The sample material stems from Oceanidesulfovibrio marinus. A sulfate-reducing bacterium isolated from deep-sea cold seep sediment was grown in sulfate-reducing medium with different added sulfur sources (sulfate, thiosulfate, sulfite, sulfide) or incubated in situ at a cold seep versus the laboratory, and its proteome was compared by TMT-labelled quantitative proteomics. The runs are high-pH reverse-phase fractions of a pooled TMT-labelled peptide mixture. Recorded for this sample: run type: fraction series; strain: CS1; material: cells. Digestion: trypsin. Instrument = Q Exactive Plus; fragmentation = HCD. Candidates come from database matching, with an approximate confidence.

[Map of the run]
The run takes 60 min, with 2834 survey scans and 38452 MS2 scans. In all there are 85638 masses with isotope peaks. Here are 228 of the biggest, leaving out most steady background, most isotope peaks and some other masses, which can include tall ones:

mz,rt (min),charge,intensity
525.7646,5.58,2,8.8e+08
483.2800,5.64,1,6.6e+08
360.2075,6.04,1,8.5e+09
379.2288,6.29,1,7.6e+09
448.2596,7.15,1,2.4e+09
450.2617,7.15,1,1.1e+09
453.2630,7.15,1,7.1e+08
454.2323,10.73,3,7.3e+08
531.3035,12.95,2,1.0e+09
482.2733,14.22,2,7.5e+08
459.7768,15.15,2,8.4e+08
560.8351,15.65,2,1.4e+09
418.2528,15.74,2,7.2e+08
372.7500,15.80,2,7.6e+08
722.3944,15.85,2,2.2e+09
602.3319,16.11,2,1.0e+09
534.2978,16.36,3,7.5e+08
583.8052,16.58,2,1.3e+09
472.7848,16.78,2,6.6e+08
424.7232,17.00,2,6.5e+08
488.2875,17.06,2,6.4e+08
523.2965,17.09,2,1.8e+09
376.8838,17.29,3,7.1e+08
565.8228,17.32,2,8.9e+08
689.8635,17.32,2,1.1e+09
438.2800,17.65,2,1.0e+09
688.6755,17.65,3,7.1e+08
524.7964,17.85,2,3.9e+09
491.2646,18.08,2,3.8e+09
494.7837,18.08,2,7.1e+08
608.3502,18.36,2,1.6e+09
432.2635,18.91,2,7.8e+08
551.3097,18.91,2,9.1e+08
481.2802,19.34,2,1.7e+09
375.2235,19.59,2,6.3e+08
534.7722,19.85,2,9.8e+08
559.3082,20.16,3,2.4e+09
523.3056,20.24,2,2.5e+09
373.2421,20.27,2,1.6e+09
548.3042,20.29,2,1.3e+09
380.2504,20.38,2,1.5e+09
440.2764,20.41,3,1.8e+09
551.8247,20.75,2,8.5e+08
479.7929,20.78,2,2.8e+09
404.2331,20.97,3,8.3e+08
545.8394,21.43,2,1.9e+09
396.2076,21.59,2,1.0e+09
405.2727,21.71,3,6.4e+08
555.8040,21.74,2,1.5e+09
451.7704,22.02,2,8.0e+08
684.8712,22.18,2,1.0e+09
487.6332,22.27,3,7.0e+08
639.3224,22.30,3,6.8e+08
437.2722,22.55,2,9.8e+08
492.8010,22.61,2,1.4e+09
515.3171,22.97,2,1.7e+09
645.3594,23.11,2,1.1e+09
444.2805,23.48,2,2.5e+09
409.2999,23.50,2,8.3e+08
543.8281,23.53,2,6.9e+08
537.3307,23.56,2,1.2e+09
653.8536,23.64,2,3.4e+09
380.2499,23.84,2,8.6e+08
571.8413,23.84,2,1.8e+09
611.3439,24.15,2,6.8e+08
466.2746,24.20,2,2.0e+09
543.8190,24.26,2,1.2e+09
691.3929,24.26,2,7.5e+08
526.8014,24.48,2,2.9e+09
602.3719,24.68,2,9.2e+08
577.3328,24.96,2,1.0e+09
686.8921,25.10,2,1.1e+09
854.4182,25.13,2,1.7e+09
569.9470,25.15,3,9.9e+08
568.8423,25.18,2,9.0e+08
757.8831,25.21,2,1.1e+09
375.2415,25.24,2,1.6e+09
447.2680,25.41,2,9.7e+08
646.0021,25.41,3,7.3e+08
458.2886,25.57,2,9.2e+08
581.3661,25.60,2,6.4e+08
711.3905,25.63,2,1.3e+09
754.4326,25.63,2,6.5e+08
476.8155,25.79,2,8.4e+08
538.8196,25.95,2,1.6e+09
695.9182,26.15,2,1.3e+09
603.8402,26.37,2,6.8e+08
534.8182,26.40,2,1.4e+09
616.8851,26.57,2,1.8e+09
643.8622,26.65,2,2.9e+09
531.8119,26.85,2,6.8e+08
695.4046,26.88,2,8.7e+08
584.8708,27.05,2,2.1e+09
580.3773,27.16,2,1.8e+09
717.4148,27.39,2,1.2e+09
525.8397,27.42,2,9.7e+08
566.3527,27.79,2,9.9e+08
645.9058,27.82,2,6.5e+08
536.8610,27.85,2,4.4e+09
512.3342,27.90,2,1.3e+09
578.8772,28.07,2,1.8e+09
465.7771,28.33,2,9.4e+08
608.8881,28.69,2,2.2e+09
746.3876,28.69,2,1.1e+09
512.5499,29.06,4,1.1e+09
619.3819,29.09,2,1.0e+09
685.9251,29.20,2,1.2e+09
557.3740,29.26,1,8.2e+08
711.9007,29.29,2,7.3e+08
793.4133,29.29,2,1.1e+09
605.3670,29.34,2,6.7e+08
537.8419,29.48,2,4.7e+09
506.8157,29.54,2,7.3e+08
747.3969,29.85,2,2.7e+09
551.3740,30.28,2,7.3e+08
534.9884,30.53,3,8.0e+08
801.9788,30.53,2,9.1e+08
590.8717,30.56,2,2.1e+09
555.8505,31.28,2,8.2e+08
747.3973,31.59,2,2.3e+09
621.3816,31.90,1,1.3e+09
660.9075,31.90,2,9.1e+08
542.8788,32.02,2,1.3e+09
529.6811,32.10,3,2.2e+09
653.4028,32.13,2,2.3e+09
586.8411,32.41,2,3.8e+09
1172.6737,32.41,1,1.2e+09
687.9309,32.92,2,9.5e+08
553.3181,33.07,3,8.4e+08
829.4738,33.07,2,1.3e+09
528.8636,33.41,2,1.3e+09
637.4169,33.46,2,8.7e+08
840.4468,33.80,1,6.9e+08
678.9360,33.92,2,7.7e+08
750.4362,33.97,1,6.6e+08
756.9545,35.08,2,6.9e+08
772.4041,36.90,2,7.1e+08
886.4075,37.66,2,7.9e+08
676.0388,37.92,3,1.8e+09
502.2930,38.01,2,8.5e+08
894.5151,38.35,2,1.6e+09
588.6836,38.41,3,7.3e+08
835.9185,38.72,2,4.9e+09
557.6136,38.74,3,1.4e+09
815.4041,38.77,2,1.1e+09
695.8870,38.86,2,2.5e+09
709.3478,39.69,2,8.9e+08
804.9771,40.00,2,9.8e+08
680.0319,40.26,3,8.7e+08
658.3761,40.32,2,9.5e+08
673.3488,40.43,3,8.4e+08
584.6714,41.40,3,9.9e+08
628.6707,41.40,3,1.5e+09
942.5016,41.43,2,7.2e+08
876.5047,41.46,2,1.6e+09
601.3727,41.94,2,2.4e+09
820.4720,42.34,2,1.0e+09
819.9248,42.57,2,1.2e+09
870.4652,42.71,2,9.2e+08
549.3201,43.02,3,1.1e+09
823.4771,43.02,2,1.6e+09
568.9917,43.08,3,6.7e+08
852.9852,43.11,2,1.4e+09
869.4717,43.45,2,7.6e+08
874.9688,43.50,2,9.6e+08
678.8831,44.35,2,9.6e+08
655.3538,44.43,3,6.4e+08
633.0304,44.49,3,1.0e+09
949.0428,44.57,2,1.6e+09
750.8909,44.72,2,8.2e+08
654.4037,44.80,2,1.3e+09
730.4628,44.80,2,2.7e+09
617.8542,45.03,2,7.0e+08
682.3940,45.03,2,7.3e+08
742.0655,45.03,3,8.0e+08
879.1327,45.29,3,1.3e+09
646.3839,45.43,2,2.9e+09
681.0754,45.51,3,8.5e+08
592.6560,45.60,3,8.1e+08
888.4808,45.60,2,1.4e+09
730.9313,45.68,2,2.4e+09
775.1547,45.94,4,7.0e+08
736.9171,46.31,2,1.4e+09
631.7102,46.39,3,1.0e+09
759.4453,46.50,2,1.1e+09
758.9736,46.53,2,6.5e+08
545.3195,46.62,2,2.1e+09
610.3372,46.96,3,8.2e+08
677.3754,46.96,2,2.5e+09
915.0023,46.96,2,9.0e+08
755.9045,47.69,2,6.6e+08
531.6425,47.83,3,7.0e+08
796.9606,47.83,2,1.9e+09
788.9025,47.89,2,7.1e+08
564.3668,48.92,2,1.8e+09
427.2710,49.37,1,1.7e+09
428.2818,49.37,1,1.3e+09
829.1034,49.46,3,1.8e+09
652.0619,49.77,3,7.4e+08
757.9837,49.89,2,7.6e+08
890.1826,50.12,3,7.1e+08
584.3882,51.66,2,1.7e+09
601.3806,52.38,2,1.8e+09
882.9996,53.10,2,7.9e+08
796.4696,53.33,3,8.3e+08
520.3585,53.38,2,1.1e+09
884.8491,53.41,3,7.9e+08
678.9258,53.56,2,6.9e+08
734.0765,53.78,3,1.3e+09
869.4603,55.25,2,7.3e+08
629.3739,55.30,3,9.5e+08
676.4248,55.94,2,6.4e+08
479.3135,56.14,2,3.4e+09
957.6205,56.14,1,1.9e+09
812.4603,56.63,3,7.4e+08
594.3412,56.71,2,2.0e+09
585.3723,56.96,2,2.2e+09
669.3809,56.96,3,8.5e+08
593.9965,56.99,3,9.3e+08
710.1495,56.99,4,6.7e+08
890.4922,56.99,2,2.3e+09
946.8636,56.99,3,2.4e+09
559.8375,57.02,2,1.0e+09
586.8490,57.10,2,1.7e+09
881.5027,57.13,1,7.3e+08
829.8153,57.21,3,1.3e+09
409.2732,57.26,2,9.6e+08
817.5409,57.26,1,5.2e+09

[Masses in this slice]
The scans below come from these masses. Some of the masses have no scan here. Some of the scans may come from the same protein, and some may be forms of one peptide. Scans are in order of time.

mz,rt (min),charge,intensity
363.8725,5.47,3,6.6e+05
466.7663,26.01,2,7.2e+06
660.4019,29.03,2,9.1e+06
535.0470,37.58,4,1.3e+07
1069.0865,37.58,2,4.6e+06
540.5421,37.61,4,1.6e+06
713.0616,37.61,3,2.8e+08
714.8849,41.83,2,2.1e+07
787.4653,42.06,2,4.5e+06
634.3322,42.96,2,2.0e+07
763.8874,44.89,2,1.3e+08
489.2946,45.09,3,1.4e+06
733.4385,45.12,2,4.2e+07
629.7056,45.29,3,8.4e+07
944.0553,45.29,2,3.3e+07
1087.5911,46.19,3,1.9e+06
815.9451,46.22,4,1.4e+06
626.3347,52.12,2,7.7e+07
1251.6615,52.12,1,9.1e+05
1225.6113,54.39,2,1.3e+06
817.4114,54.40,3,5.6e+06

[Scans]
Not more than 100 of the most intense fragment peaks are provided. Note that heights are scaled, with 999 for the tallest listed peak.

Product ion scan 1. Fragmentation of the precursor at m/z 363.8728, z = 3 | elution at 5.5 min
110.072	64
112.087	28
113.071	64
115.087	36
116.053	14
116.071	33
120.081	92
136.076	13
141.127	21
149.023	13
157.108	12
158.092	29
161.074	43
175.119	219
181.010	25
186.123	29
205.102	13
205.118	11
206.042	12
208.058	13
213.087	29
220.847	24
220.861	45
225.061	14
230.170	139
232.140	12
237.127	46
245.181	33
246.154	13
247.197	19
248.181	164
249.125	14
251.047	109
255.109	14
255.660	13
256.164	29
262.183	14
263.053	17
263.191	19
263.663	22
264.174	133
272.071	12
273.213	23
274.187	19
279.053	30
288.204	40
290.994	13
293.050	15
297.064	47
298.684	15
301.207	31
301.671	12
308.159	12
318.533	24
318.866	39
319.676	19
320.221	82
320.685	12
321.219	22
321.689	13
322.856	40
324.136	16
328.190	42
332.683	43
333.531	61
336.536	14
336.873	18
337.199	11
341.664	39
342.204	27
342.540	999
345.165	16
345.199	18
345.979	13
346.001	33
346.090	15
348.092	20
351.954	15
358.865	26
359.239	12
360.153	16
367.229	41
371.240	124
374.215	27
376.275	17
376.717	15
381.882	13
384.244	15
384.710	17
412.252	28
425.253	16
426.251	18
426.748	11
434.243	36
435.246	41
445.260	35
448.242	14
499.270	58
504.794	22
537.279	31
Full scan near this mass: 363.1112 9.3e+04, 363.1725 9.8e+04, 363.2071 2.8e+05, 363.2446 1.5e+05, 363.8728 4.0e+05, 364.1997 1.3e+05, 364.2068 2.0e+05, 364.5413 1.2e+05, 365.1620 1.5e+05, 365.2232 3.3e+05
Fragment ions: 175.119: y1 | 274.187: y2 | 371.240: y3 | 186.123: y3^2+ | 264.174: y4^2+ | 321.689: y5^2+ | 301.207: b1 | 448.242: b2 | 157.108: y1-18 | 158.092: y1-17 | 255.660: y4-17^2+ | 384.244: b2-64 | 499.270: b3-64 | 273.213: a1 | 342.540: precursor-64^3+ | 112.087: immonium R-17 | 230.170: tag ion
Assignment: [TMT6plex]-AM[Oxidation]DRPVR
Reliability: 99%
Close rivals: nothing close
Source protein: UDP-N-acetylmuramoylalanine--D-glutamate ligase (murD, A0A6P1ZN46)

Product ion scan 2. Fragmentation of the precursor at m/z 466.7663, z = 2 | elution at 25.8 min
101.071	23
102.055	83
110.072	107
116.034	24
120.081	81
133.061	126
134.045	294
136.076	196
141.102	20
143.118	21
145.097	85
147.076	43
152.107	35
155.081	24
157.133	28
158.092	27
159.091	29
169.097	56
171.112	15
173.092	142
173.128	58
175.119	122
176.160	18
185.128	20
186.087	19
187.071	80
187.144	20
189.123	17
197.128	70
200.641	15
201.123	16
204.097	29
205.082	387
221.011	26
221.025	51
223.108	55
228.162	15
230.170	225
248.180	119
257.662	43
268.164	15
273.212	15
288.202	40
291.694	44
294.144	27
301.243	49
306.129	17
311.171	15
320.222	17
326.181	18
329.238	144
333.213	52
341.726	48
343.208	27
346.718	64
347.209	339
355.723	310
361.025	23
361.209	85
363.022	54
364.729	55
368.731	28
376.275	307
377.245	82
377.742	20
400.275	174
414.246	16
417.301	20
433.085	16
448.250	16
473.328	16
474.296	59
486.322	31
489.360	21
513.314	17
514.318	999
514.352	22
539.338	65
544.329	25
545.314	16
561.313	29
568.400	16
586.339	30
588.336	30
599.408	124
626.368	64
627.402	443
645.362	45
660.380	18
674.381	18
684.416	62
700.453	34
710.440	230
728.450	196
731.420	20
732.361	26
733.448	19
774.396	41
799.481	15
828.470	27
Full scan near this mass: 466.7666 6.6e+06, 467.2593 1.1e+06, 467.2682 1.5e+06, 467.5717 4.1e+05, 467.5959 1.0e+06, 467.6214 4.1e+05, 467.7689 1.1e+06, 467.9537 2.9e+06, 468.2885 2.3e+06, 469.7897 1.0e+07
Fragment ions: no assignments
Assignment: unidentified

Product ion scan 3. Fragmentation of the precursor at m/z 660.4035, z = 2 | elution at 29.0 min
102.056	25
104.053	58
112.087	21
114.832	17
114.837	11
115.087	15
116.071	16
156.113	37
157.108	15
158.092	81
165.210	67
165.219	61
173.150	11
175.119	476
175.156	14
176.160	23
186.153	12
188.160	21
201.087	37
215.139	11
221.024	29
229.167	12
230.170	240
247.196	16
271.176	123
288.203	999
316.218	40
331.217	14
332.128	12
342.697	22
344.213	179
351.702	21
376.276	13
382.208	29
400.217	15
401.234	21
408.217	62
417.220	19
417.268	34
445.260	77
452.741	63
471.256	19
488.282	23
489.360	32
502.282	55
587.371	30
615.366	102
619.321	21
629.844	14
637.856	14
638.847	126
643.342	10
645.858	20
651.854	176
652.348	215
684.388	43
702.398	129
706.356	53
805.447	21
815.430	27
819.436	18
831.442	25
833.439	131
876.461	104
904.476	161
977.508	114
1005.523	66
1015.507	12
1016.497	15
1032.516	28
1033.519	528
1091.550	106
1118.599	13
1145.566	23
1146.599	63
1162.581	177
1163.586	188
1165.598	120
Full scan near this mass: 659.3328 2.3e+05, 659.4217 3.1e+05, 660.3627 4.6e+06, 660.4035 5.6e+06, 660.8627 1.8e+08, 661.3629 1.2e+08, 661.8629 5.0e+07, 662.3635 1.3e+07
Fragment ions: 376.276: y1 | 489.360: y2 | 331.217: b1 | 831.442: b6 | 587.371: y3-17 | 230.170: tag ion
Assignment: [TMT6plex]-TLNASDLK[TMT6plex]
Reliability: 90%
Close rivals: nothing close
Source protein: TraR/DksA family transcriptional regulator (E8L03_10905, A0ABX6NI46)
Another precursor seems to contribute: [TMT6plex]-NTGLSMAEIR, charge 2, m/z 660.86; its peaks: 175.119: y1 | 288.203: y2 | 445.260: b2 | 488.282: y4 | 502.282: b3 | 615.366: b4 | 619.321: y5 | 702.398: b5 | 706.356: y6 | 819.436: y7 | 833.439: b6 | 876.461: y8 | 904.476: b7 | 977.508: y9 | 1033.519: b8 | 1146.599: b9

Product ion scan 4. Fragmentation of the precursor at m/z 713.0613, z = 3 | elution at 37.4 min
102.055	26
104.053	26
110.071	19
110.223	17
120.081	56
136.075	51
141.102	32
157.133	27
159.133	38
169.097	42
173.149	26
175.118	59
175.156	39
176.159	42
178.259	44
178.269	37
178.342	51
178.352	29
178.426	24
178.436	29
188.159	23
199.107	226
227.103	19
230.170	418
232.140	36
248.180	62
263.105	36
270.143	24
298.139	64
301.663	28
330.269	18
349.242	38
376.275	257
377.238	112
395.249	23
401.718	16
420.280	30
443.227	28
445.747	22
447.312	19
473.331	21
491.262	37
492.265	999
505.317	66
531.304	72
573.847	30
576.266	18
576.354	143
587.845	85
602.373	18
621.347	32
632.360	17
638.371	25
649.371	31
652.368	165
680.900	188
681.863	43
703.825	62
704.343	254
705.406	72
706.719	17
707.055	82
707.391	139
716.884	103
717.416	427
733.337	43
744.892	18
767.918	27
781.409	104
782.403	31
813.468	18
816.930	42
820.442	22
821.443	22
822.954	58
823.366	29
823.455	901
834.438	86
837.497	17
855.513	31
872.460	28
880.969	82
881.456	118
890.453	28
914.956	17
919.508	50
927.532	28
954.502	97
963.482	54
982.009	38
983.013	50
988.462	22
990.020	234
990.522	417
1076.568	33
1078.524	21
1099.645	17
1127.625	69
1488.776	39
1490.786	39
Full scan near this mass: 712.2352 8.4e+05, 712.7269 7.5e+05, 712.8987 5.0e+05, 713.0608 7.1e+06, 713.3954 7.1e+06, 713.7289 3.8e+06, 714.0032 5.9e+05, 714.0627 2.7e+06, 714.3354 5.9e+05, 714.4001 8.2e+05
Fragment ions: 376.275: y1 | 505.317: y2 | 576.354: y3 | 834.438: y5 | 963.482: y6 | 1076.568: y7 | 717.416: y8^2+ | 823.455: y10^2+ | 880.969: y11^2+ | 377.238: b1 | 492.265: b2 | 704.343: b4 | 531.304: b5^2+ | 587.845: b6^2+ | 652.368: b7^2+ | 716.884: b8^2+ | 781.409: b9^2+ | 816.930: b10^2+ | 881.456: b11^2+ | 349.242: a1 | 707.055: precursor-18^3+ | 102.055: immonium E | 120.081: immonium F | 230.170: tag ion | 707.391: precursor-18^3+ 13C
Assignment: [TMT6plex]-FDPDK[TMT6plex]LEEEAEK[TMT6plex]
Reliability: 99%
Close rivals: nothing close
Source protein: Glycine--tRNA ligase beta subunit (glyS, A0A6M4X901)

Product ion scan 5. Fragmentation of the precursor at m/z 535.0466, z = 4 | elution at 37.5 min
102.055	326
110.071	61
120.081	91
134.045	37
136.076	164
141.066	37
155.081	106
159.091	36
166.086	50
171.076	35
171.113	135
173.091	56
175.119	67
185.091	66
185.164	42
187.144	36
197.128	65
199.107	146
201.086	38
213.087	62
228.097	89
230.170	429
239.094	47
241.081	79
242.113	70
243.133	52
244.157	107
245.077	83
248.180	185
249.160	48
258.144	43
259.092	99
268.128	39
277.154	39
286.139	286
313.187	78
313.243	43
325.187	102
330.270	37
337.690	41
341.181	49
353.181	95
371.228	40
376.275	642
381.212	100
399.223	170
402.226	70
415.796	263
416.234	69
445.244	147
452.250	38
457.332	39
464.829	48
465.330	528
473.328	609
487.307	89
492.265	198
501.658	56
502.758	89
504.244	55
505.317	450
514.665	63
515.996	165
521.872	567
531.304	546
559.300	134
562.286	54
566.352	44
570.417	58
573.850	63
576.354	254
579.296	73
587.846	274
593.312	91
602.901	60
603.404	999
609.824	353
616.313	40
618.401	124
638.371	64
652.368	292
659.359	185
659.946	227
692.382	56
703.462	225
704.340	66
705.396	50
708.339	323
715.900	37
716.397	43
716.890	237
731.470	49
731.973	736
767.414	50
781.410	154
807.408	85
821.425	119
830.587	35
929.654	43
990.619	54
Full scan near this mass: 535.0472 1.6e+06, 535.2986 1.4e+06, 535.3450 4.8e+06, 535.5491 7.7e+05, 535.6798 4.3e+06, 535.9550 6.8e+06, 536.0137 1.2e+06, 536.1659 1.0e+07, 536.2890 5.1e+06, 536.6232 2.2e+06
The same neutral mass as scan 4, at another charge and at about the same time. The peaks in common include that scan's b5^2+, b6^2+, b7^2+, b8^2+, b9^2+, y1, y2 and y3.
Fragment ions: 376.275: y1 | 505.317: y2 | 576.354: y3 | 705.396: y4 | 492.265: b2 | 704.340: b4 | 531.304: b5^2+ | 587.846: b6^2+ | 652.368: b7^2+ | 716.890: b8^2+ | 781.410: b9^2+ | 487.307: y2-18 | 244.157: y2-18^2+ | 102.055: immonium E | 120.081: immonium F | 230.170: tag ion
Assignment: [TMT6plex]-FDPDK[TMT6plex]LEEEAEK[TMT6plex]
Reliability: 99%
Close rivals: nothing close
Source protein: Glycine--tRNA ligase beta subunit (glyS, A0A6M4X901)

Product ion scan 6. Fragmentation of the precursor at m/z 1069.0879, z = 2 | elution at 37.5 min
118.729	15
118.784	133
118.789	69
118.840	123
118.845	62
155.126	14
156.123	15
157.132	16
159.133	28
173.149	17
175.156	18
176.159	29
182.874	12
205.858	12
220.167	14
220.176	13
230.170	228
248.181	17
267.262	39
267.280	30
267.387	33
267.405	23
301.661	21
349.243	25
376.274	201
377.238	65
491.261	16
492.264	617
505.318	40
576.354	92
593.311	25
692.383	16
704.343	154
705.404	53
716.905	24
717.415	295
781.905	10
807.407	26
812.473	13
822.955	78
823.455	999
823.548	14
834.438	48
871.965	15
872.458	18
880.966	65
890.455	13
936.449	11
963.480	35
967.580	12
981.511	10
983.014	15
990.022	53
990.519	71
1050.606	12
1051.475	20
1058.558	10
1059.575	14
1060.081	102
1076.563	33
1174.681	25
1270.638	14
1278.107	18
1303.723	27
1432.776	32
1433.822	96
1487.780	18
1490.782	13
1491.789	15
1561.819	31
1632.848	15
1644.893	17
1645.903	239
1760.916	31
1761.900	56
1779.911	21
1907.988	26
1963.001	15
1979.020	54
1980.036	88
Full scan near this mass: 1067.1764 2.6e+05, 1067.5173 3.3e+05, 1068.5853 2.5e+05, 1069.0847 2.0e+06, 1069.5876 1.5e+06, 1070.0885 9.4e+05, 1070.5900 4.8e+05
The same neutral mass as scan 4, in a different charge state and at about the same time. Shared peaks include scan 4's y2, y3, y5, y6, y7, y8^2+, y10^2+ and y11^2+.
Fragment ions: 376.274: y1 | 505.318: y2 | 576.354: y3 | 834.438: y5 | 963.480: y6 | 1076.563: y7 | 1433.822: y8 | 717.415: y8^2+ | 1645.903: y10 | 823.455: y10^2+ | 1760.916: y11 | 880.966: y11^2+ | 377.238: b1 | 492.264: b2 | 704.343: b4 | 1174.681: b6 | 1303.723: b7 | 1432.776: b8 | 1561.819: b9 | 1632.848: b10 | 1761.900: b11 | 1058.558: y7-18 | 871.965: y11-18^2+ | 349.243: a1 | 1060.081: precursor-18^2+ | 812.473: int. PDK[TMT6plex]LE | 230.170: tag ion
Assignment: [TMT6plex]-FDPDK[TMT6plex]LEEEAEK[TMT6plex]
Reliability: 99%
Close rivals: nothing close
Source protein: Glycine--tRNA ligase beta subunit (glyS, A0A6M4X901)

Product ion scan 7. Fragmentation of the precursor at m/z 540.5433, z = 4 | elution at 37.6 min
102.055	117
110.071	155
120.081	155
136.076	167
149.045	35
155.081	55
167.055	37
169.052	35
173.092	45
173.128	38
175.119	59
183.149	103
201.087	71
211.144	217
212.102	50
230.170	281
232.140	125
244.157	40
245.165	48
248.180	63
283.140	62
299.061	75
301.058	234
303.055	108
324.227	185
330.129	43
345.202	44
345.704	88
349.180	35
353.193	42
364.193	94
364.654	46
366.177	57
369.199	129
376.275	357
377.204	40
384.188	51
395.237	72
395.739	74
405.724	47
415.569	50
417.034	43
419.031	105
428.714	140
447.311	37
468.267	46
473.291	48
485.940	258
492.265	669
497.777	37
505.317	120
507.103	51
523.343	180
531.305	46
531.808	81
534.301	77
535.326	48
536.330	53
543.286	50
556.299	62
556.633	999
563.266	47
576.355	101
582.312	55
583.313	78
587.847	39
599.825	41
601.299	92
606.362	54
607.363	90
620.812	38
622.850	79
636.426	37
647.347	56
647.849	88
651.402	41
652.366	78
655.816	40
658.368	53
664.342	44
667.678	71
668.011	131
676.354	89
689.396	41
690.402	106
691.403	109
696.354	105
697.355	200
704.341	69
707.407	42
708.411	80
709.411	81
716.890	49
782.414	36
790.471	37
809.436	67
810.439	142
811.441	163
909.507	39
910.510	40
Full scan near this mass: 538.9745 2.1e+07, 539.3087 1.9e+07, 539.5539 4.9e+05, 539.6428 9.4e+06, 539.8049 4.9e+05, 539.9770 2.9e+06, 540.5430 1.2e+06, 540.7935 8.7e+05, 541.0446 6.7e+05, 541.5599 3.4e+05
Compared with scan 4, this peptide measures about 21.98 Da heavier. The peaks in common include that scan's b4, b5^2+, b6^2+, b7^2+, b8^2+, y1, y2 and y3.
Fragment ions: 376.275: y1 | 505.317: y2 | 576.355: y3 | 364.193: y4^2+ | 428.714: y5^2+ | 485.940: y8^3+ | 556.633: y10^3+ | 492.265: b2 | 704.341: b4 | 531.305: b5^2+ | 587.847: b6^2+ | 652.366: b7^2+ | 716.890: b8^2+ | 244.157: y2-18^2+ | 676.354: a4 | 102.055: immonium E | 120.081: immonium F | 230.170: tag ion
Assignment: [TMT6plex]-FDPDK[TMT6plex]LEEEAEK[TMT6plex] with a sodium ion in place of a proton (+21.982 Da) (unlocalised)
Reliability: 90%
Close rivals: nothing close
Source protein: Glycine--tRNA ligase beta subunit (glyS, A0A6M4X901)

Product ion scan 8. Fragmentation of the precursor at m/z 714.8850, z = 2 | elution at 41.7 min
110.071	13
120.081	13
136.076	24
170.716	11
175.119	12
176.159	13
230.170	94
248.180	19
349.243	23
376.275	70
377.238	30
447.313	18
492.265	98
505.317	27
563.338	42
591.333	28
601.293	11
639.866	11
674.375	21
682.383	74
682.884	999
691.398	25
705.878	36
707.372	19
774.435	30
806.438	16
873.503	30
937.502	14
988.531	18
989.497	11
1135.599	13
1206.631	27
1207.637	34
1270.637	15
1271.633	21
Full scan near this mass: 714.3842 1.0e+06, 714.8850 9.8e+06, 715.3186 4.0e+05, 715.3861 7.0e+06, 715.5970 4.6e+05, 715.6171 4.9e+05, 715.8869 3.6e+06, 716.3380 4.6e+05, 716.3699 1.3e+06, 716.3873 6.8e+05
Fragment ions: 376.275: y1 | 505.317: y2 | 691.398: y3 | 937.502: y5 | 377.238: b1 | 492.265: b2 | 591.333: b3 | 674.375: y3-17 | 774.435: y4-64 | 873.503: y5-64 | 988.531: y6-64 | 989.497: b6-64 | 349.243: a1 | 563.338: a3 | 682.884: precursor-64^2+ | 705.878: precursor-18^2+ | 120.081: immonium F | 230.170: tag ion
Assignment: [TMT6plex]-FDVM[Oxidation]WEK[TMT6plex]
Reliability: 99%
Close rivals: nothing close
Source protein: Glycine--tRNA ligase beta subunit (glyS, A0A6M4X901)

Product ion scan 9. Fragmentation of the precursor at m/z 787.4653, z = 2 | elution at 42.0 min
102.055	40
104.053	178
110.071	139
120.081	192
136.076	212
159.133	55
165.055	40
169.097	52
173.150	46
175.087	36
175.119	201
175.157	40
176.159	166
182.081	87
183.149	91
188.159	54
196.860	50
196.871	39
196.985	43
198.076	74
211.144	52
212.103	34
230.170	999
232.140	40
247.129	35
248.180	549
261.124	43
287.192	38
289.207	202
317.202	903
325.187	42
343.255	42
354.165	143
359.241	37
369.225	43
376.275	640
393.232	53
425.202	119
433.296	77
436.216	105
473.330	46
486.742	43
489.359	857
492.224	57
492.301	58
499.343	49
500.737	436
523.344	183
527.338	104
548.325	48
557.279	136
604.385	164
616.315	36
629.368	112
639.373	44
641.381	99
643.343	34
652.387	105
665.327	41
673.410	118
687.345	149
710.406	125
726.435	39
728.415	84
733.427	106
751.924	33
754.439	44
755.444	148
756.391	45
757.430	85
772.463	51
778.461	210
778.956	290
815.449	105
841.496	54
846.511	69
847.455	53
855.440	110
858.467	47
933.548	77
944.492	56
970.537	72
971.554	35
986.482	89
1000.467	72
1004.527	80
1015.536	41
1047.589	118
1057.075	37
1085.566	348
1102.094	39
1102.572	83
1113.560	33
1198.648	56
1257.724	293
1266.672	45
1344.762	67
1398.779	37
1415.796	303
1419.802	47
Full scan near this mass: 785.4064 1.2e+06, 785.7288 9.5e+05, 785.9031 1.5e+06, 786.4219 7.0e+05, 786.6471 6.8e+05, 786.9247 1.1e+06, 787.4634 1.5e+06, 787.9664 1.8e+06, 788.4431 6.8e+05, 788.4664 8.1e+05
Fragment ions: 376.275: y1 | 489.359: y2 | 604.385: y3 | 733.427: y4 | 846.511: y5 | 933.548: y6 | 1047.589: y7 | 1257.724: y9 | 629.368: y9^2+ | 317.202: b1 | 527.338: b3 | 641.381: b4 | 728.415: b5 | 841.496: b6 | 970.537: b7 | 1085.566: b8 | 1198.648: b9 | 710.406: b5-18 | 289.207: a1 | 499.343: a3 | 778.461: precursor-18^2+ | 778.956: precursor-17^2+ | 325.187: int. PIN | 102.055: immonium E | 230.170: tag ion
Assignment: [TMT6plex]-SPINSLEDLK[TMT6plex]
Reliability: 99%
Close rivals: nothing close
Source protein: C4-dicarboxylate ABC transporter (DQK91_17960, A0A6P1ZCY8)

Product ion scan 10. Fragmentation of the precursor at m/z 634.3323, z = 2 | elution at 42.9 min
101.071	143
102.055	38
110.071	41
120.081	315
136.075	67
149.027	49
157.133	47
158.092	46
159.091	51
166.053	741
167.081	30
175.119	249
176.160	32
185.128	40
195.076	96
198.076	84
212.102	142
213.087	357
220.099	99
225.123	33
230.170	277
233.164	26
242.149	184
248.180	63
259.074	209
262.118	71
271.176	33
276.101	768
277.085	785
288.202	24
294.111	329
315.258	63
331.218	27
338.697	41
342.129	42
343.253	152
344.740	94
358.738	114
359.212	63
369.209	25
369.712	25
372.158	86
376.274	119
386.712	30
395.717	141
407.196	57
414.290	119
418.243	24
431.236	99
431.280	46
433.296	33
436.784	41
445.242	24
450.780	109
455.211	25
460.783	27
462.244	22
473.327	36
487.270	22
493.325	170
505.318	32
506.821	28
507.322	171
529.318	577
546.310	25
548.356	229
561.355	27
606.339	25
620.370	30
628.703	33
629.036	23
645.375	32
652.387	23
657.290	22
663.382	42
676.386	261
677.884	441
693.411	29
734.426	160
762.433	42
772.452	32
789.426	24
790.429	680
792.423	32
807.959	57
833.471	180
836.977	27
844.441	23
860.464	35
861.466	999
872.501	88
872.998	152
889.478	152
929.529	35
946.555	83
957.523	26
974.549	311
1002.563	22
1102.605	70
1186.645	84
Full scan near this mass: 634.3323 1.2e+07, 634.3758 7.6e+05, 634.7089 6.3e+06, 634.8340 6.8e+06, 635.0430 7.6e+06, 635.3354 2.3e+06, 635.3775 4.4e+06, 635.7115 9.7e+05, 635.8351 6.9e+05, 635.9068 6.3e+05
Fragment ions: 166.053: y1 | 294.111: y2 | 407.196: y3 | 343.253: b1 | 414.290: b2 | 529.318: b3 | 676.386: b4 | 790.429: b5 | 861.466: b6 | 974.549: b7 | 1102.605: b8 | 102.055: y1-64 | 276.101: y2-18 | 277.085: y2-17 | 844.441: b6-17 | 957.523: b7-17 | 315.258: a1 | 762.433: a5 | 833.471: a6 | 946.555: a7 | 157.133: int. AL-28 | 185.128: int. AL | 242.149: int. LQ | 262.118: int. FN | 101.071: immonium Q | 120.081: immonium F | 230.170: tag ion
Assignment: [TMT6plex]-IADFNALQM[Oxidation]
Reliability: 99%
Close rivals: nothing close
Source protein: Glycine--tRNA ligase beta subunit (glyS, A0A6M4X901)
Another precursor seems to contribute: [TMT6plex]-EK[TMT6plex]PSLPEDIFIR, charge 3, m/z 634.71; its peaks: 175.119: y1 | 288.202: y2 | 548.356: y4 | 663.382: y5 | 792.423: y6 | 889.478: y7 | 1002.563: y8 | 1186.645: y10

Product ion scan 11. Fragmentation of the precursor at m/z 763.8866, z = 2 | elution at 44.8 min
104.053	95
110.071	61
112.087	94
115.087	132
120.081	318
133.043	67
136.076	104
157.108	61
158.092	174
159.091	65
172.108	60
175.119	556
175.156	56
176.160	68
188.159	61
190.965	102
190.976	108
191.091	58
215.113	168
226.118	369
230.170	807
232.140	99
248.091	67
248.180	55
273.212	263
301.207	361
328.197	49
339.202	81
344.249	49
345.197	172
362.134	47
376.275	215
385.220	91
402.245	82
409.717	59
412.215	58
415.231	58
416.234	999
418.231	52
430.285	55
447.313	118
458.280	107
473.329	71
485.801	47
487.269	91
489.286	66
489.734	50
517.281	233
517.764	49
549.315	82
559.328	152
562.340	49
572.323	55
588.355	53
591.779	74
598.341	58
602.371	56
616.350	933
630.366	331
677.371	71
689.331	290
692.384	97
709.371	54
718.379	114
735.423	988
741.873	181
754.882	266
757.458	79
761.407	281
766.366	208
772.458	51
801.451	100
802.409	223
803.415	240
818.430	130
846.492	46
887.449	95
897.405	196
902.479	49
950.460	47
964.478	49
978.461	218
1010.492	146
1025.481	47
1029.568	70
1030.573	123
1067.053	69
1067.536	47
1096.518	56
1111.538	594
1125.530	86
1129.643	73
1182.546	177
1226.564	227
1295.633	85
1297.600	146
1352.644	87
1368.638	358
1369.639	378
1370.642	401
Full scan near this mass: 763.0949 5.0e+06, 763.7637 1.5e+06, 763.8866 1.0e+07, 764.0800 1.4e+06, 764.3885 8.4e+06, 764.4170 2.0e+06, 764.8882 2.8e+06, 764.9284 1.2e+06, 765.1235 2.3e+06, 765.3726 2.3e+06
Fragment ions: 175.119: y1 | 232.140: y2 | 402.245: y4 | 549.315: y5 | 766.366: y7 | 897.405: y8 | 1010.492: y9 | 1111.538: y10 | 1226.564: y11 | 301.207: b1 | 416.234: b2 | 517.281: b3 | 630.366: b4 | 761.407: b5 | 818.430: b6 | 978.461: b7 | 1125.530: b8 | 1182.546: b9 | 1295.633: b10 | 1352.644: b11 | 157.108: y1-18 | 158.092: y1-17 | 215.113: y2-17 | 328.197: y3-17 | 385.220: y4-17 | 273.212: a1 | 489.286: a3 | 602.371: a4 | 950.460: a7 | 754.882: precursor-18^2+ | 104.053: immonium M | 112.087: immonium R-17 | 120.081: immonium F | 133.043: immonium C(cam) | 230.170: tag ion
Assignment: [TMT6plex]-ADTLMGC[Carbamidomethyl]FGLGR
Reliability: 99%
Close rivals: nothing close
Source protein: Glycine--tRNA ligase beta subunit (glyS, A0A6M4X901)

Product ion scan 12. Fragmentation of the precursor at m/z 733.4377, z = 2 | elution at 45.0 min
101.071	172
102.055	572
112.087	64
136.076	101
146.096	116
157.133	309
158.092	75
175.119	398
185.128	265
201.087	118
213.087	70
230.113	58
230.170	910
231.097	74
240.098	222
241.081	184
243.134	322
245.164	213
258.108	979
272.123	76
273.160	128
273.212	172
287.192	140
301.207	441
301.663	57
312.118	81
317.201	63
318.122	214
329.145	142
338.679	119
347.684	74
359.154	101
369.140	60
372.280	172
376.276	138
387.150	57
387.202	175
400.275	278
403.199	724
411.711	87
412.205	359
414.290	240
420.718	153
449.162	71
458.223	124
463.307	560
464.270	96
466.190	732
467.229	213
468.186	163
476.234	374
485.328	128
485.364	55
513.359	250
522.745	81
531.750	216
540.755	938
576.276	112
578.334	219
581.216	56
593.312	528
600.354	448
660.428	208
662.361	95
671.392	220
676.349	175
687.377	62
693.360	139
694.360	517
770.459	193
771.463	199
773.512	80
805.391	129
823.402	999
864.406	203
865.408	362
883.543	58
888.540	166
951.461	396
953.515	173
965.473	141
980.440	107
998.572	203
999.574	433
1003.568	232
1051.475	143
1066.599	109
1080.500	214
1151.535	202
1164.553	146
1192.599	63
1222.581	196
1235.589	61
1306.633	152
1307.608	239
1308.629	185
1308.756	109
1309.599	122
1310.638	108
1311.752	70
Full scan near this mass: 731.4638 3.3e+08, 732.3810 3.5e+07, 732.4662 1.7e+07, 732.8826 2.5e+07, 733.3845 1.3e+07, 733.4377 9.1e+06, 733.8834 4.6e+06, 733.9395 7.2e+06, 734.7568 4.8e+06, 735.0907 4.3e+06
Fragment ions: 376.276: y1 | 463.307: y2 | 578.334: y3 | 693.360: y4 | 953.515: y6 | 1066.599: y7 | 287.192: b1 | 400.275: b2 | 513.359: b3 | 660.428: b4 | 773.512: b5 | 888.540: b6 | 1003.568: b7 | 372.280: a2 | 485.364: a3 | 230.170: tag ion
Assignment: [TMT6plex]-GIIFIDDSK[TMT6plex]
Reliability: 90%
Close rivals: nothing close
Source protein: UDP-N-acetylmuramoylalanine--D-glutamate ligase (murD, A0A6P1ZN46)
Another precursor seems to contribute: [TMT6plex]-ALADAVLDMC[Carbamidomethyl]R, charge 2, m/z 732.38; its peaks: 175.119: y1 | 414.290: b2 | 466.190: y3 | 485.328: b3 | 581.216: y4 | 600.354: b4 | 671.392: b5 | 770.459: b6 | 864.406: y7 | 883.543: b7 | 998.572: b8

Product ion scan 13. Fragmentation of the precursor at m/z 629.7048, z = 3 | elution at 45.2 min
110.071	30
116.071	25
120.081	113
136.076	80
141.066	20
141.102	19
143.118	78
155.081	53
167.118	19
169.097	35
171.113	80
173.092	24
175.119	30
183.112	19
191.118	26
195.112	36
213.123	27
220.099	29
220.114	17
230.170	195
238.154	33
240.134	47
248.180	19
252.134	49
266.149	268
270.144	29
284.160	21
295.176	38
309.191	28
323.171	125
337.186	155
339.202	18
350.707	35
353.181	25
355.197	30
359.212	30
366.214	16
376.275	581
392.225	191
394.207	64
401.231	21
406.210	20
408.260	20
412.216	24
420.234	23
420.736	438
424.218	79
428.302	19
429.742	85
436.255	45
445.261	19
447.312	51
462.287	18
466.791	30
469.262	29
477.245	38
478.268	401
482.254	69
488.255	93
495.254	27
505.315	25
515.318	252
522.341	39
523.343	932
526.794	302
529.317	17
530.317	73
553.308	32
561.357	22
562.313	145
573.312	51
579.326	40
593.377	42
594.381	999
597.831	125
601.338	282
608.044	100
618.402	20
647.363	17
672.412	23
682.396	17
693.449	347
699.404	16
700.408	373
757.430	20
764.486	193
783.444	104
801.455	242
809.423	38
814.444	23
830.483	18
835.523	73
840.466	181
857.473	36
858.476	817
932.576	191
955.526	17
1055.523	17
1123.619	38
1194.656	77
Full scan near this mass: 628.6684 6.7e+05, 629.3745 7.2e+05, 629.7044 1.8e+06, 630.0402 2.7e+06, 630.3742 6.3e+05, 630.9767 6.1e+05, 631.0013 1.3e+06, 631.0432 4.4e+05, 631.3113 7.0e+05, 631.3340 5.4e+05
Fragment ions: 376.275: y1 | 523.343: y2 | 594.381: y3 | 693.449: y4 | 764.486: y5 | 835.523: y6 | 932.576: y7 | 466.791: y7^2+ | 515.318: y8^2+ | 359.212: b1 | 488.255: b2 | 601.338: b3 | 700.408: b4 | 801.455: b5 | 858.476: b6 | 955.526: b7 | 1123.619: b9 | 1194.656: b10 | 682.396: b4-18 | 783.444: b5-18 | 840.466: b6-18 | 672.412: a4 | 830.483: a6 | 141.102: int. PA-28 | 143.118: int. AV-28 | 155.081: int. GP | 167.118: int. PP-28 | 169.097: int. PA | 171.113: int. AV | 195.112: int. PP | 240.134: int. PAA | 252.134: int. GPP | 266.149: int. PPA | 323.171: int. GPPA | 337.186: int. PPAA | 339.202: int. PAAV | 353.181: int. TGPP | 355.197: int. VTGP | 436.255: int. PPAAV | 120.081: immonium F | 230.170: tag ion
Assignment: [TMT6plex]-EELVTGPPAAVAFK[TMT6plex]
Reliability: 99%
Close rivals: nothing close
Source protein: Glycine--tRNA ligase beta subunit (glyS, A0A6M4X901)

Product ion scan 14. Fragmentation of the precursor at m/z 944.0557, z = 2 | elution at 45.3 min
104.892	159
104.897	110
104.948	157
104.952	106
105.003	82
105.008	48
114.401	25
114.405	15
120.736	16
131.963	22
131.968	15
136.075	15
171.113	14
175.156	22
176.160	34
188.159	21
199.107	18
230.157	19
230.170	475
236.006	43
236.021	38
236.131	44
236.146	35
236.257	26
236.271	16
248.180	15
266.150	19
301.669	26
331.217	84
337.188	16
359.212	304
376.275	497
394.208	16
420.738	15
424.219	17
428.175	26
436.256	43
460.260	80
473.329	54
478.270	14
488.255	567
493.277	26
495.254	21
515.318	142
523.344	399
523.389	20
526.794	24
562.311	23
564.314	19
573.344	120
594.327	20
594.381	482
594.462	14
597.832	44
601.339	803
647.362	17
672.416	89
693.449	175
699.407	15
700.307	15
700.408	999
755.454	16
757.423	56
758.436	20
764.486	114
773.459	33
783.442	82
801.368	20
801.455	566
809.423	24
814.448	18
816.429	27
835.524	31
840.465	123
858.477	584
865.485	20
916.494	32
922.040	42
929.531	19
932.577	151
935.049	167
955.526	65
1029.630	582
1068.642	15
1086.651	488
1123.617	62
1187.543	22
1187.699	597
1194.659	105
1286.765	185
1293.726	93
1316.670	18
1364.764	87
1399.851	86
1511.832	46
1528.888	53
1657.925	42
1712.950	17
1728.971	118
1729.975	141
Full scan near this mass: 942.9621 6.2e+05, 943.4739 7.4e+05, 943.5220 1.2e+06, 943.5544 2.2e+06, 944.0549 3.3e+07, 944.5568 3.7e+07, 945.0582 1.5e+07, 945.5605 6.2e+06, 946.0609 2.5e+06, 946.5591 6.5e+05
Same neutral mass as scan 13, at another charge and at about the same time. Recurring here: that scan's y1, y2, y3, y4, y5, y6, y7 and y8^2+.
Fragment ions: 376.275: y1 | 523.344: y2 | 594.381: y3 | 693.449: y4 | 764.486: y5 | 835.524: y6 | 932.577: y7 | 1029.630: y8 | 515.318: y8^2+ | 1086.651: y9 | 1187.699: y10 | 1286.765: y11 | 1399.851: y12 | 1528.888: y13 | 359.212: b1 | 488.255: b2 | 601.339: b3 | 700.408: b4 | 801.455: b5 | 858.477: b6 | 955.526: b7 | 1123.617: b9 | 1194.659: b10 | 1293.726: b11 | 1364.764: b12 | 1511.832: b13 | 783.442: b5-18 | 840.465: b6-18 | 331.217: a1 | 460.260: a2 | 573.344: a3 | 672.416: a4 | 773.459: a5 | 935.049: precursor-18^2+ | 171.113: int. AV | 266.150: int. PPA | 337.188: int. PPAA | 436.256: int. PPAAV | 230.170: tag ion
Assignment: [TMT6plex]-EELVTGPPAAVAFK[TMT6plex]
Reliability: 99%
Close rivals: nothing close
Source protein: Glycine--tRNA ligase beta subunit (glyS, A0A6M4X901)

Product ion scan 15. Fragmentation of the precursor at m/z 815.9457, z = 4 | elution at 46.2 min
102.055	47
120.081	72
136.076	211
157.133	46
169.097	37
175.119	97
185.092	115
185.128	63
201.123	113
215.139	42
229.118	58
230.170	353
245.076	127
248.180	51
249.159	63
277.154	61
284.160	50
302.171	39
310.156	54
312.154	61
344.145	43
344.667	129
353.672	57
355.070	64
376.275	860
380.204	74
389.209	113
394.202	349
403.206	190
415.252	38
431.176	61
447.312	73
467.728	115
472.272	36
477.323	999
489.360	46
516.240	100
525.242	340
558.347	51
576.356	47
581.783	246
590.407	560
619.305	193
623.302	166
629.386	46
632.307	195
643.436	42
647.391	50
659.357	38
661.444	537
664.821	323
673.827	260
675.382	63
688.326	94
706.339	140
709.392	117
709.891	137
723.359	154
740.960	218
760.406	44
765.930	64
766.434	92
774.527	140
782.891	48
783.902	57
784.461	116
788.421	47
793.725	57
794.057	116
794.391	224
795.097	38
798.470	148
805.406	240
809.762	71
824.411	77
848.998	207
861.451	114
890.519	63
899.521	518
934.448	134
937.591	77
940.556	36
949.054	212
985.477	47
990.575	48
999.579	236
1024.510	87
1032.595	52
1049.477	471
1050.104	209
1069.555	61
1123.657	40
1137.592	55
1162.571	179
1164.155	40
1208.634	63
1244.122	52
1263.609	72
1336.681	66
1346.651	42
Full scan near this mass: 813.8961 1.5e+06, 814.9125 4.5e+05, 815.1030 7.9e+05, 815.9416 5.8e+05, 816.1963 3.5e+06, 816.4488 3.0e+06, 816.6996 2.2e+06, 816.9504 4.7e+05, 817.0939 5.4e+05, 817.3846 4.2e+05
Fragment ions: 376.275: y1 | 477.323: y2 | 590.407: y3 | 661.444: y4 | 774.527: y5 | 937.591: y6 | 1123.657: y8 | 740.960: y9^2+ | 798.470: y10^2+ | 848.998: y11^2+ | 899.521: y12^2+ | 949.054: y13^2+ | 999.579: y14^2+ | 1050.104: y15^2+ | 1164.155: y17^2+ | 415.252: b2 | 472.272: b3 | 619.305: b4 | 706.339: b5 | 805.406: b6 | 934.448: b7 | 1049.477: b8 | 1162.571: b9 | 1263.609: b10 | 1069.555: b16^2+ | 1244.122: b19^2+ | 643.436: y4-18 | 890.519: y12-18^2+ | 990.575: y14-18^2+ | 688.326: b5-18 | 985.477: b8-64 | 1346.651: b11-18 | 157.133: int. LA-28 | 185.128: int. LA | 201.123: int. TV | 215.139: int. LT | 229.118: int. VE | 245.076: int. ED | 249.159: int. YL-28 | 277.154: int. YL | 284.160: int. TTV-18 | 302.171: int. TTV | 344.145: int. VED | 431.176: int. SVED | 659.357: int. DK[TMT6plex]GE | 675.382: int. TTDK[TMT6plex] | 102.055: immonium E | 136.076: immonium Y | 230.170: tag ion
Assignment: [TMT6plex]-GQGM[Oxidation]SVEDLTTVTTDK[TMT6plex]GEYLALTK[TMT6plex]
Reliability: 99%
Close rivals: nothing close
Source protein: Glycine--tRNA ligase beta subunit (glyS, A0A6M4X901)

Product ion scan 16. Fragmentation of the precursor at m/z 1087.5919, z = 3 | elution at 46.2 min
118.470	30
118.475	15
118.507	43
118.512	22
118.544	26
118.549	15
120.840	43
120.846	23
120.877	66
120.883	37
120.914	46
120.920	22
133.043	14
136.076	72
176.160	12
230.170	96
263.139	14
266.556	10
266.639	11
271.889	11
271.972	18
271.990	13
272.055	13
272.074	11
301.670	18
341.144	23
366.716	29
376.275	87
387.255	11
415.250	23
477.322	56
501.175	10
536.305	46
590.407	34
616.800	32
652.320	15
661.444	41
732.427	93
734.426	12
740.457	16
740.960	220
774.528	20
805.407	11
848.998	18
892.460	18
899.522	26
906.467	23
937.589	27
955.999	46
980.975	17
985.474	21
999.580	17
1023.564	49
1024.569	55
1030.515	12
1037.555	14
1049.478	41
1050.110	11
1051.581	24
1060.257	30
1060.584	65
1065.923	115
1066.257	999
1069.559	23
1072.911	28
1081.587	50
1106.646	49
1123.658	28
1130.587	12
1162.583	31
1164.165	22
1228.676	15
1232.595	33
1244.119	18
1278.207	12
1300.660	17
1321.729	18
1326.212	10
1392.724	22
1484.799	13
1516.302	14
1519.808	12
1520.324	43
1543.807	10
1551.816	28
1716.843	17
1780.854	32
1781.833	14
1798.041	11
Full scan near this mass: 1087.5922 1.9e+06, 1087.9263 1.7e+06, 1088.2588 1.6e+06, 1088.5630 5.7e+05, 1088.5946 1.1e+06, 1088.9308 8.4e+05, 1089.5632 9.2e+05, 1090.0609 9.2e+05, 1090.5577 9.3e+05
Same neutral mass as scan 15, in a different charge state and at about the same time. The peaks in common include that scan's y6, y8, y9^2+, y11^2+, y12^2+, y14^2+, y15^2+ and y17^2+.
Fragment ions: 376.275: y1 | 477.322: y2 | 590.407: y3 | 661.444: y4 | 774.528: y5 | 937.589: y6 | 1123.658: y8 | 740.960: y9^2+ | 848.998: y11^2+ | 1798.041: y12 | 899.522: y12^2+ | 999.580: y14^2+ | 1050.110: y15^2+ | 1106.646: y16^2+ | 1164.165: y17^2+ | 1228.676: y18^2+ | 1278.207: y19^2+ | 1321.729: y20^2+ | 415.250: b2 | 805.407: b6 | 1049.478: b8 | 1780.854: b15 | 1069.559: b16^2+ | 1244.119: b19^2+ | 1300.660: b20^2+ | 1392.724: b22^2+ | 985.474: b8-64 | 1716.843: b15-64 | 387.255: a2 | 1066.257: precursor-64^3+ | 1081.587: precursor-18^3+ | 136.076: immonium Y | 230.170: tag ion
Assignment: [TMT6plex]-GQGM[Oxidation]SVEDLTTVTTDK[TMT6plex]GEYLALTK[TMT6plex]
Reliability: 99%
Close rivals: nothing close
Source protein: Glycine--tRNA ligase beta subunit (glyS, A0A6M4X901)

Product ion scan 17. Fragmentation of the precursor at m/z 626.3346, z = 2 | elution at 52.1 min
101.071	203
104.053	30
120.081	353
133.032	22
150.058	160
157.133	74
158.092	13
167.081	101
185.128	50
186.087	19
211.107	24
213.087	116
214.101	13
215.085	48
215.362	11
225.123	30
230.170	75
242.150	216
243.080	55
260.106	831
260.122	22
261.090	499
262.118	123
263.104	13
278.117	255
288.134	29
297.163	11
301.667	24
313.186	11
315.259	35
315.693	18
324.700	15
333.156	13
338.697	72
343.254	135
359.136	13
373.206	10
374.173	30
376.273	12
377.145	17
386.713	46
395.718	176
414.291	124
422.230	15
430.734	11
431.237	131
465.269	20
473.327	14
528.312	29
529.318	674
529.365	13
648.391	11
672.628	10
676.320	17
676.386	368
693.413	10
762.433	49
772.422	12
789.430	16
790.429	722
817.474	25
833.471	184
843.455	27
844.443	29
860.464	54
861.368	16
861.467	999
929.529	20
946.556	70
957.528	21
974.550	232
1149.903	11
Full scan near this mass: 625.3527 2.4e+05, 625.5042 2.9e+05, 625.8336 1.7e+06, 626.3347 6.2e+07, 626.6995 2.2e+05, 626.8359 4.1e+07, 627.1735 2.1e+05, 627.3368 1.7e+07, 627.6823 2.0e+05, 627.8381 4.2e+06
Compared with scan 10, the neutral mass is about 16.00 Da lighter. Shared peaks include that scan's b1, b2, b3, b4, b5, b6 and b7. Shifted by that mass: that scan's y1 to 150.058, y2 to 278.117.
Fragment ions: 150.058: y1 | 278.117: y2 | 343.254: b1 | 414.291: b2 | 529.318: b3 | 676.386: b4 | 790.429: b5 | 861.467: b6 | 974.550: b7 | 260.106: y2-18 | 261.090: y2-17 | 374.173: y3-17 | 772.422: b5-18 | 843.455: b6-18 | 844.443: b6-17 | 957.528: b7-17 | 315.259: a1 | 648.391: a4 | 762.433: a5 | 833.471: a6 | 946.556: a7 | 157.133: int. AL-28 | 158.092: int. NA-28 | 185.128: int. AL | 186.087: int. NA | 242.150: int. LQ | 262.118: int. FN | 263.104: int. DF | 313.186: int. ALQ | 333.156: int. FNA | 377.145: int. DFN | 101.071: immonium Q | 104.053: immonium M | 120.081: immonium F | 230.170: tag ion
Assignment: [TMT6plex]-IADFNALQM
Reliability: 99%
Close rivals: nothing close
Source protein: Glycine--tRNA ligase beta subunit (glyS, A0A6M4X901)

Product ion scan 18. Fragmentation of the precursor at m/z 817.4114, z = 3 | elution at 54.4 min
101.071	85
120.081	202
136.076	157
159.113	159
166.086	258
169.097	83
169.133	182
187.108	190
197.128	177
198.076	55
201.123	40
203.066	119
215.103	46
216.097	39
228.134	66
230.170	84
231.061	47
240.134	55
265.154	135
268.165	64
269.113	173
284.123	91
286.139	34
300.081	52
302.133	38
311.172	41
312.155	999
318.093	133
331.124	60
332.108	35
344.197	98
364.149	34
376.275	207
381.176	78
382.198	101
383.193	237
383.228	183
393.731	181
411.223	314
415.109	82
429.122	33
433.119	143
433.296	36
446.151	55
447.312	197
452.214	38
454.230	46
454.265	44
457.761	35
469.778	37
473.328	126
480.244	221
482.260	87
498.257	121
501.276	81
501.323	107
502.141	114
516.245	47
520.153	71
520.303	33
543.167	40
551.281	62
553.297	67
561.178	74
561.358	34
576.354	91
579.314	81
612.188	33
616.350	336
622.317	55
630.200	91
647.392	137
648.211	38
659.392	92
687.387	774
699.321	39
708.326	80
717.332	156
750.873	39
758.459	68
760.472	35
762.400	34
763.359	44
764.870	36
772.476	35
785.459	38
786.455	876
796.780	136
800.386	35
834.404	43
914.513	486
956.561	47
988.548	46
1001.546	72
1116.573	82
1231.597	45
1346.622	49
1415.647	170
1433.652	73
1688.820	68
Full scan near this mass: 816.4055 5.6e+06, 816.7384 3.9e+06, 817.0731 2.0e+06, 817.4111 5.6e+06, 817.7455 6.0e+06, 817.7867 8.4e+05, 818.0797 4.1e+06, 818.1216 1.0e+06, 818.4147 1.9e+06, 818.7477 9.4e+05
Fragment ions: 166.086: y1 | 265.154: y2 | 762.400: y7 | 501.323: b3 | 616.350: b4 | 687.387: b5 | 786.455: b6 | 914.513: b7 | 1001.546: b8 | 1116.573: b9 | 1231.597: b10 | 1346.622: b11 | 1433.652: b12 | 1688.820: b15 | 1415.647: b12-18 | 473.328: a3 | 659.392: a5 | 758.459: a6 | 240.134: int. AAP | 268.165: int. APV | 284.123: int. DVS-18 | 286.139: int. DAV | 300.081: int. SDD-18 | 302.133: int. DVS | 312.155: int. PVD | 318.093: int. SDD | 331.124: int. QSD | 383.193: int. APVD | 411.223: int. PVDV | 433.119: int. SDDD | 446.151: int. QSDD | 498.257: int. PVDVS | 101.071: immonium Q | 120.081: immonium F | 230.170: tag ion
Assignment: [TMT6plex]-GTIDAVQSDDDSIAAPVDVSVF
Reliability: 99%
Close rivals: nothing close
Source protein: C4-dicarboxylate ABC transporter (DQK91_17960, A0A6P1ZCY8)

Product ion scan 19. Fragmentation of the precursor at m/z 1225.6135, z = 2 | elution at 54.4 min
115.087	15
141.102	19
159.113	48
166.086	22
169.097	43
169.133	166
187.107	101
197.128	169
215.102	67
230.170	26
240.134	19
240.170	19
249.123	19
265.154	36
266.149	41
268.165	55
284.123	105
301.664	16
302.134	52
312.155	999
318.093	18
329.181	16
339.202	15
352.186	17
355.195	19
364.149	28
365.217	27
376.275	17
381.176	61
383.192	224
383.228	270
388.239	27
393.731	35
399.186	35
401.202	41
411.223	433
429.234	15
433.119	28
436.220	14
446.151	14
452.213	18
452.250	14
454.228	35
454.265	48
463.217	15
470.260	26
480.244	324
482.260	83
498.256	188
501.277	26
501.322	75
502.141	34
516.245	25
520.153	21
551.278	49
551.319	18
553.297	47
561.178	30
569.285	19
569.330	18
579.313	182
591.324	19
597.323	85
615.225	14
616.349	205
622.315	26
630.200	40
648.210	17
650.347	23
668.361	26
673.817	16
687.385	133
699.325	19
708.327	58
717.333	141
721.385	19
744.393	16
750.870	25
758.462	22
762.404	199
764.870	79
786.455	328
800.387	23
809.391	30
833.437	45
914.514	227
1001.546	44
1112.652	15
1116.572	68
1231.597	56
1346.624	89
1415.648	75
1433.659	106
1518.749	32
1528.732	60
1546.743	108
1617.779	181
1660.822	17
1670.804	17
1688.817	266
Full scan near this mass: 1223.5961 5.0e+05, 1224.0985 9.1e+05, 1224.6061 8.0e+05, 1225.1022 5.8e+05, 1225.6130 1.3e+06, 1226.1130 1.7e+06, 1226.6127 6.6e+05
Same neutral mass as scan 18, at another charge and at about the same time. Shared peaks include that scan's b9, b10, b11, b12, b15, y1, y2 and y7.
Fragment ions: 166.086: y1 | 265.154: y2 | 352.186: y3 | 762.404: y7 | 833.437: y8 | 388.239: b2 | 501.322: b3 | 616.349: b4 | 687.385: b5 | 786.455: b6 | 914.514: b7 | 1001.546: b8 | 1116.572: b9 | 1231.597: b10 | 1346.624: b11 | 1433.659: b12 | 1546.743: b13 | 1617.779: b14 | 1688.817: b15 | 744.393: y7-18 | 1415.648: b12-18 | 1528.732: b13-18 | 1670.804: b15-18 | 758.462: a6 | 1518.749: a13 | 1660.822: a15 | 240.134: int. AAP | 268.165: int. APV | 284.123: int. DVS-18 | 302.134: int. DVS | 312.155: int. PVD | 318.093: int. SDD | 339.202: int. AAPV | 383.192: int. APVD | 401.202: int. TIDA | 411.223: int. PVDV | 433.119: int. SDDD | 446.151: int. QSDD | 498.256: int. PVDVS | 597.323: int. PVDVSV | 230.170: tag ion
Assignment: [TMT6plex]-GTIDAVQSDDDSIAAPVDVSVF
Reliability: 99%
Close rivals: nothing close
Source protein: C4-dicarboxylate ABC transporter (DQK91_17960, A0A6P1ZCY8)

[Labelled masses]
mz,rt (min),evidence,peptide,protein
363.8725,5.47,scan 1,[TMT6plex]-AM[Oxidation]DRPVR,murD
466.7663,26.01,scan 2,not assigned,-
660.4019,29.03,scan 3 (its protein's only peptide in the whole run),[TMT6plex]-TLNASDLK[TMT6plex],TraR/DksA family transcriptional regulator (A0ABX6NI46) (rests on one peptide)
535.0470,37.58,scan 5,[TMT6plex]-FDPDK[TMT6plex]LEEEAEK[TMT6plex],glyS
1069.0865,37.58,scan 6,[TMT6plex]-FDPDK[TMT6plex]LEEEAEK[TMT6plex],glyS
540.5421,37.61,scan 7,[TMT6plex]-FDPDK[TMT6plex]LEEEAEK[TMT6plex] with a sodium ion in place of a proton (+21.982 Da); the site is not settled,glyS
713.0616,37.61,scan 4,[TMT6plex]-FDPDK[TMT6plex]LEEEAEK[TMT6plex],glyS
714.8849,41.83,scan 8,[TMT6plex]-FDVM[Oxidation]WEK[TMT6plex],glyS
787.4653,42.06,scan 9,[TMT6plex]-SPINSLEDLK[TMT6plex],C4-dicarboxylate ABC transporter (A0A6P1ZCY8)
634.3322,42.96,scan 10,[TMT6plex]-IADFNALQM[Oxidation],glyS
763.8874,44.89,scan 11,[TMT6plex]-ADTLMGC[Carbamidomethyl]FGLGR,glyS
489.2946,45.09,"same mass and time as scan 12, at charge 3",[TMT6plex]-GIIFIDDSK[TMT6plex],murD
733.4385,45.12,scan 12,[TMT6plex]-GIIFIDDSK[TMT6plex],murD
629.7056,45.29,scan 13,[TMT6plex]-EELVTGPPAAVAFK[TMT6plex],glyS
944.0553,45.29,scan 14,[TMT6plex]-EELVTGPPAAVAFK[TMT6plex],glyS
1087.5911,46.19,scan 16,[TMT6plex]-GQGM[Oxidation]SVEDLTTVTTDK[TMT6plex]GEYLALTK[TMT6plex],glyS
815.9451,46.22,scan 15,[TMT6plex]-GQGM[Oxidation]SVEDLTTVTTDK[TMT6plex]GEYLALTK[TMT6plex],glyS
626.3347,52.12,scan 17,[TMT6plex]-IADFNALQM,glyS
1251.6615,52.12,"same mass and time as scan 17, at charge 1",[TMT6plex]-IADFNALQM,glyS
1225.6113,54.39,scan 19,[TMT6plex]-GTIDAVQSDDDSIAAPVDVSVF,C4-dicarboxylate ABC transporter (A0A6P1ZCY8)
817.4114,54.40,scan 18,[TMT6plex]-GTIDAVQSDDDSIAAPVDVSVF,C4-dicarboxylate ABC transporter (A0A6P1ZCY8)

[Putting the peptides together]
- Scans 1 and 12: 2 peptides of UDP-N-acetylmuramoylalanine--D-glutamate ligase (murD, A0A6P1ZN46). These scans cover residues 304-312 and 325-331 of its 429 residues.
- Scans 4, 5, 6, 7, 8, 10, 11, 13, 14, 15, 16 and 17: 6 peptides of Glycine--tRNA ligase beta subunit (glyS, A0A6M4X901). These scans cover residues 67-80, 94-117, 456-467, 604-615, 628-634 and 685-693 of its 693 residues.
- Scans 9, 18 and 19: 2 peptides of C4-dicarboxylate ABC transporter (DQK91_17960, A0A6P1ZCY8). These scans cover residues 91-112 and 166-175 of its 352 residues.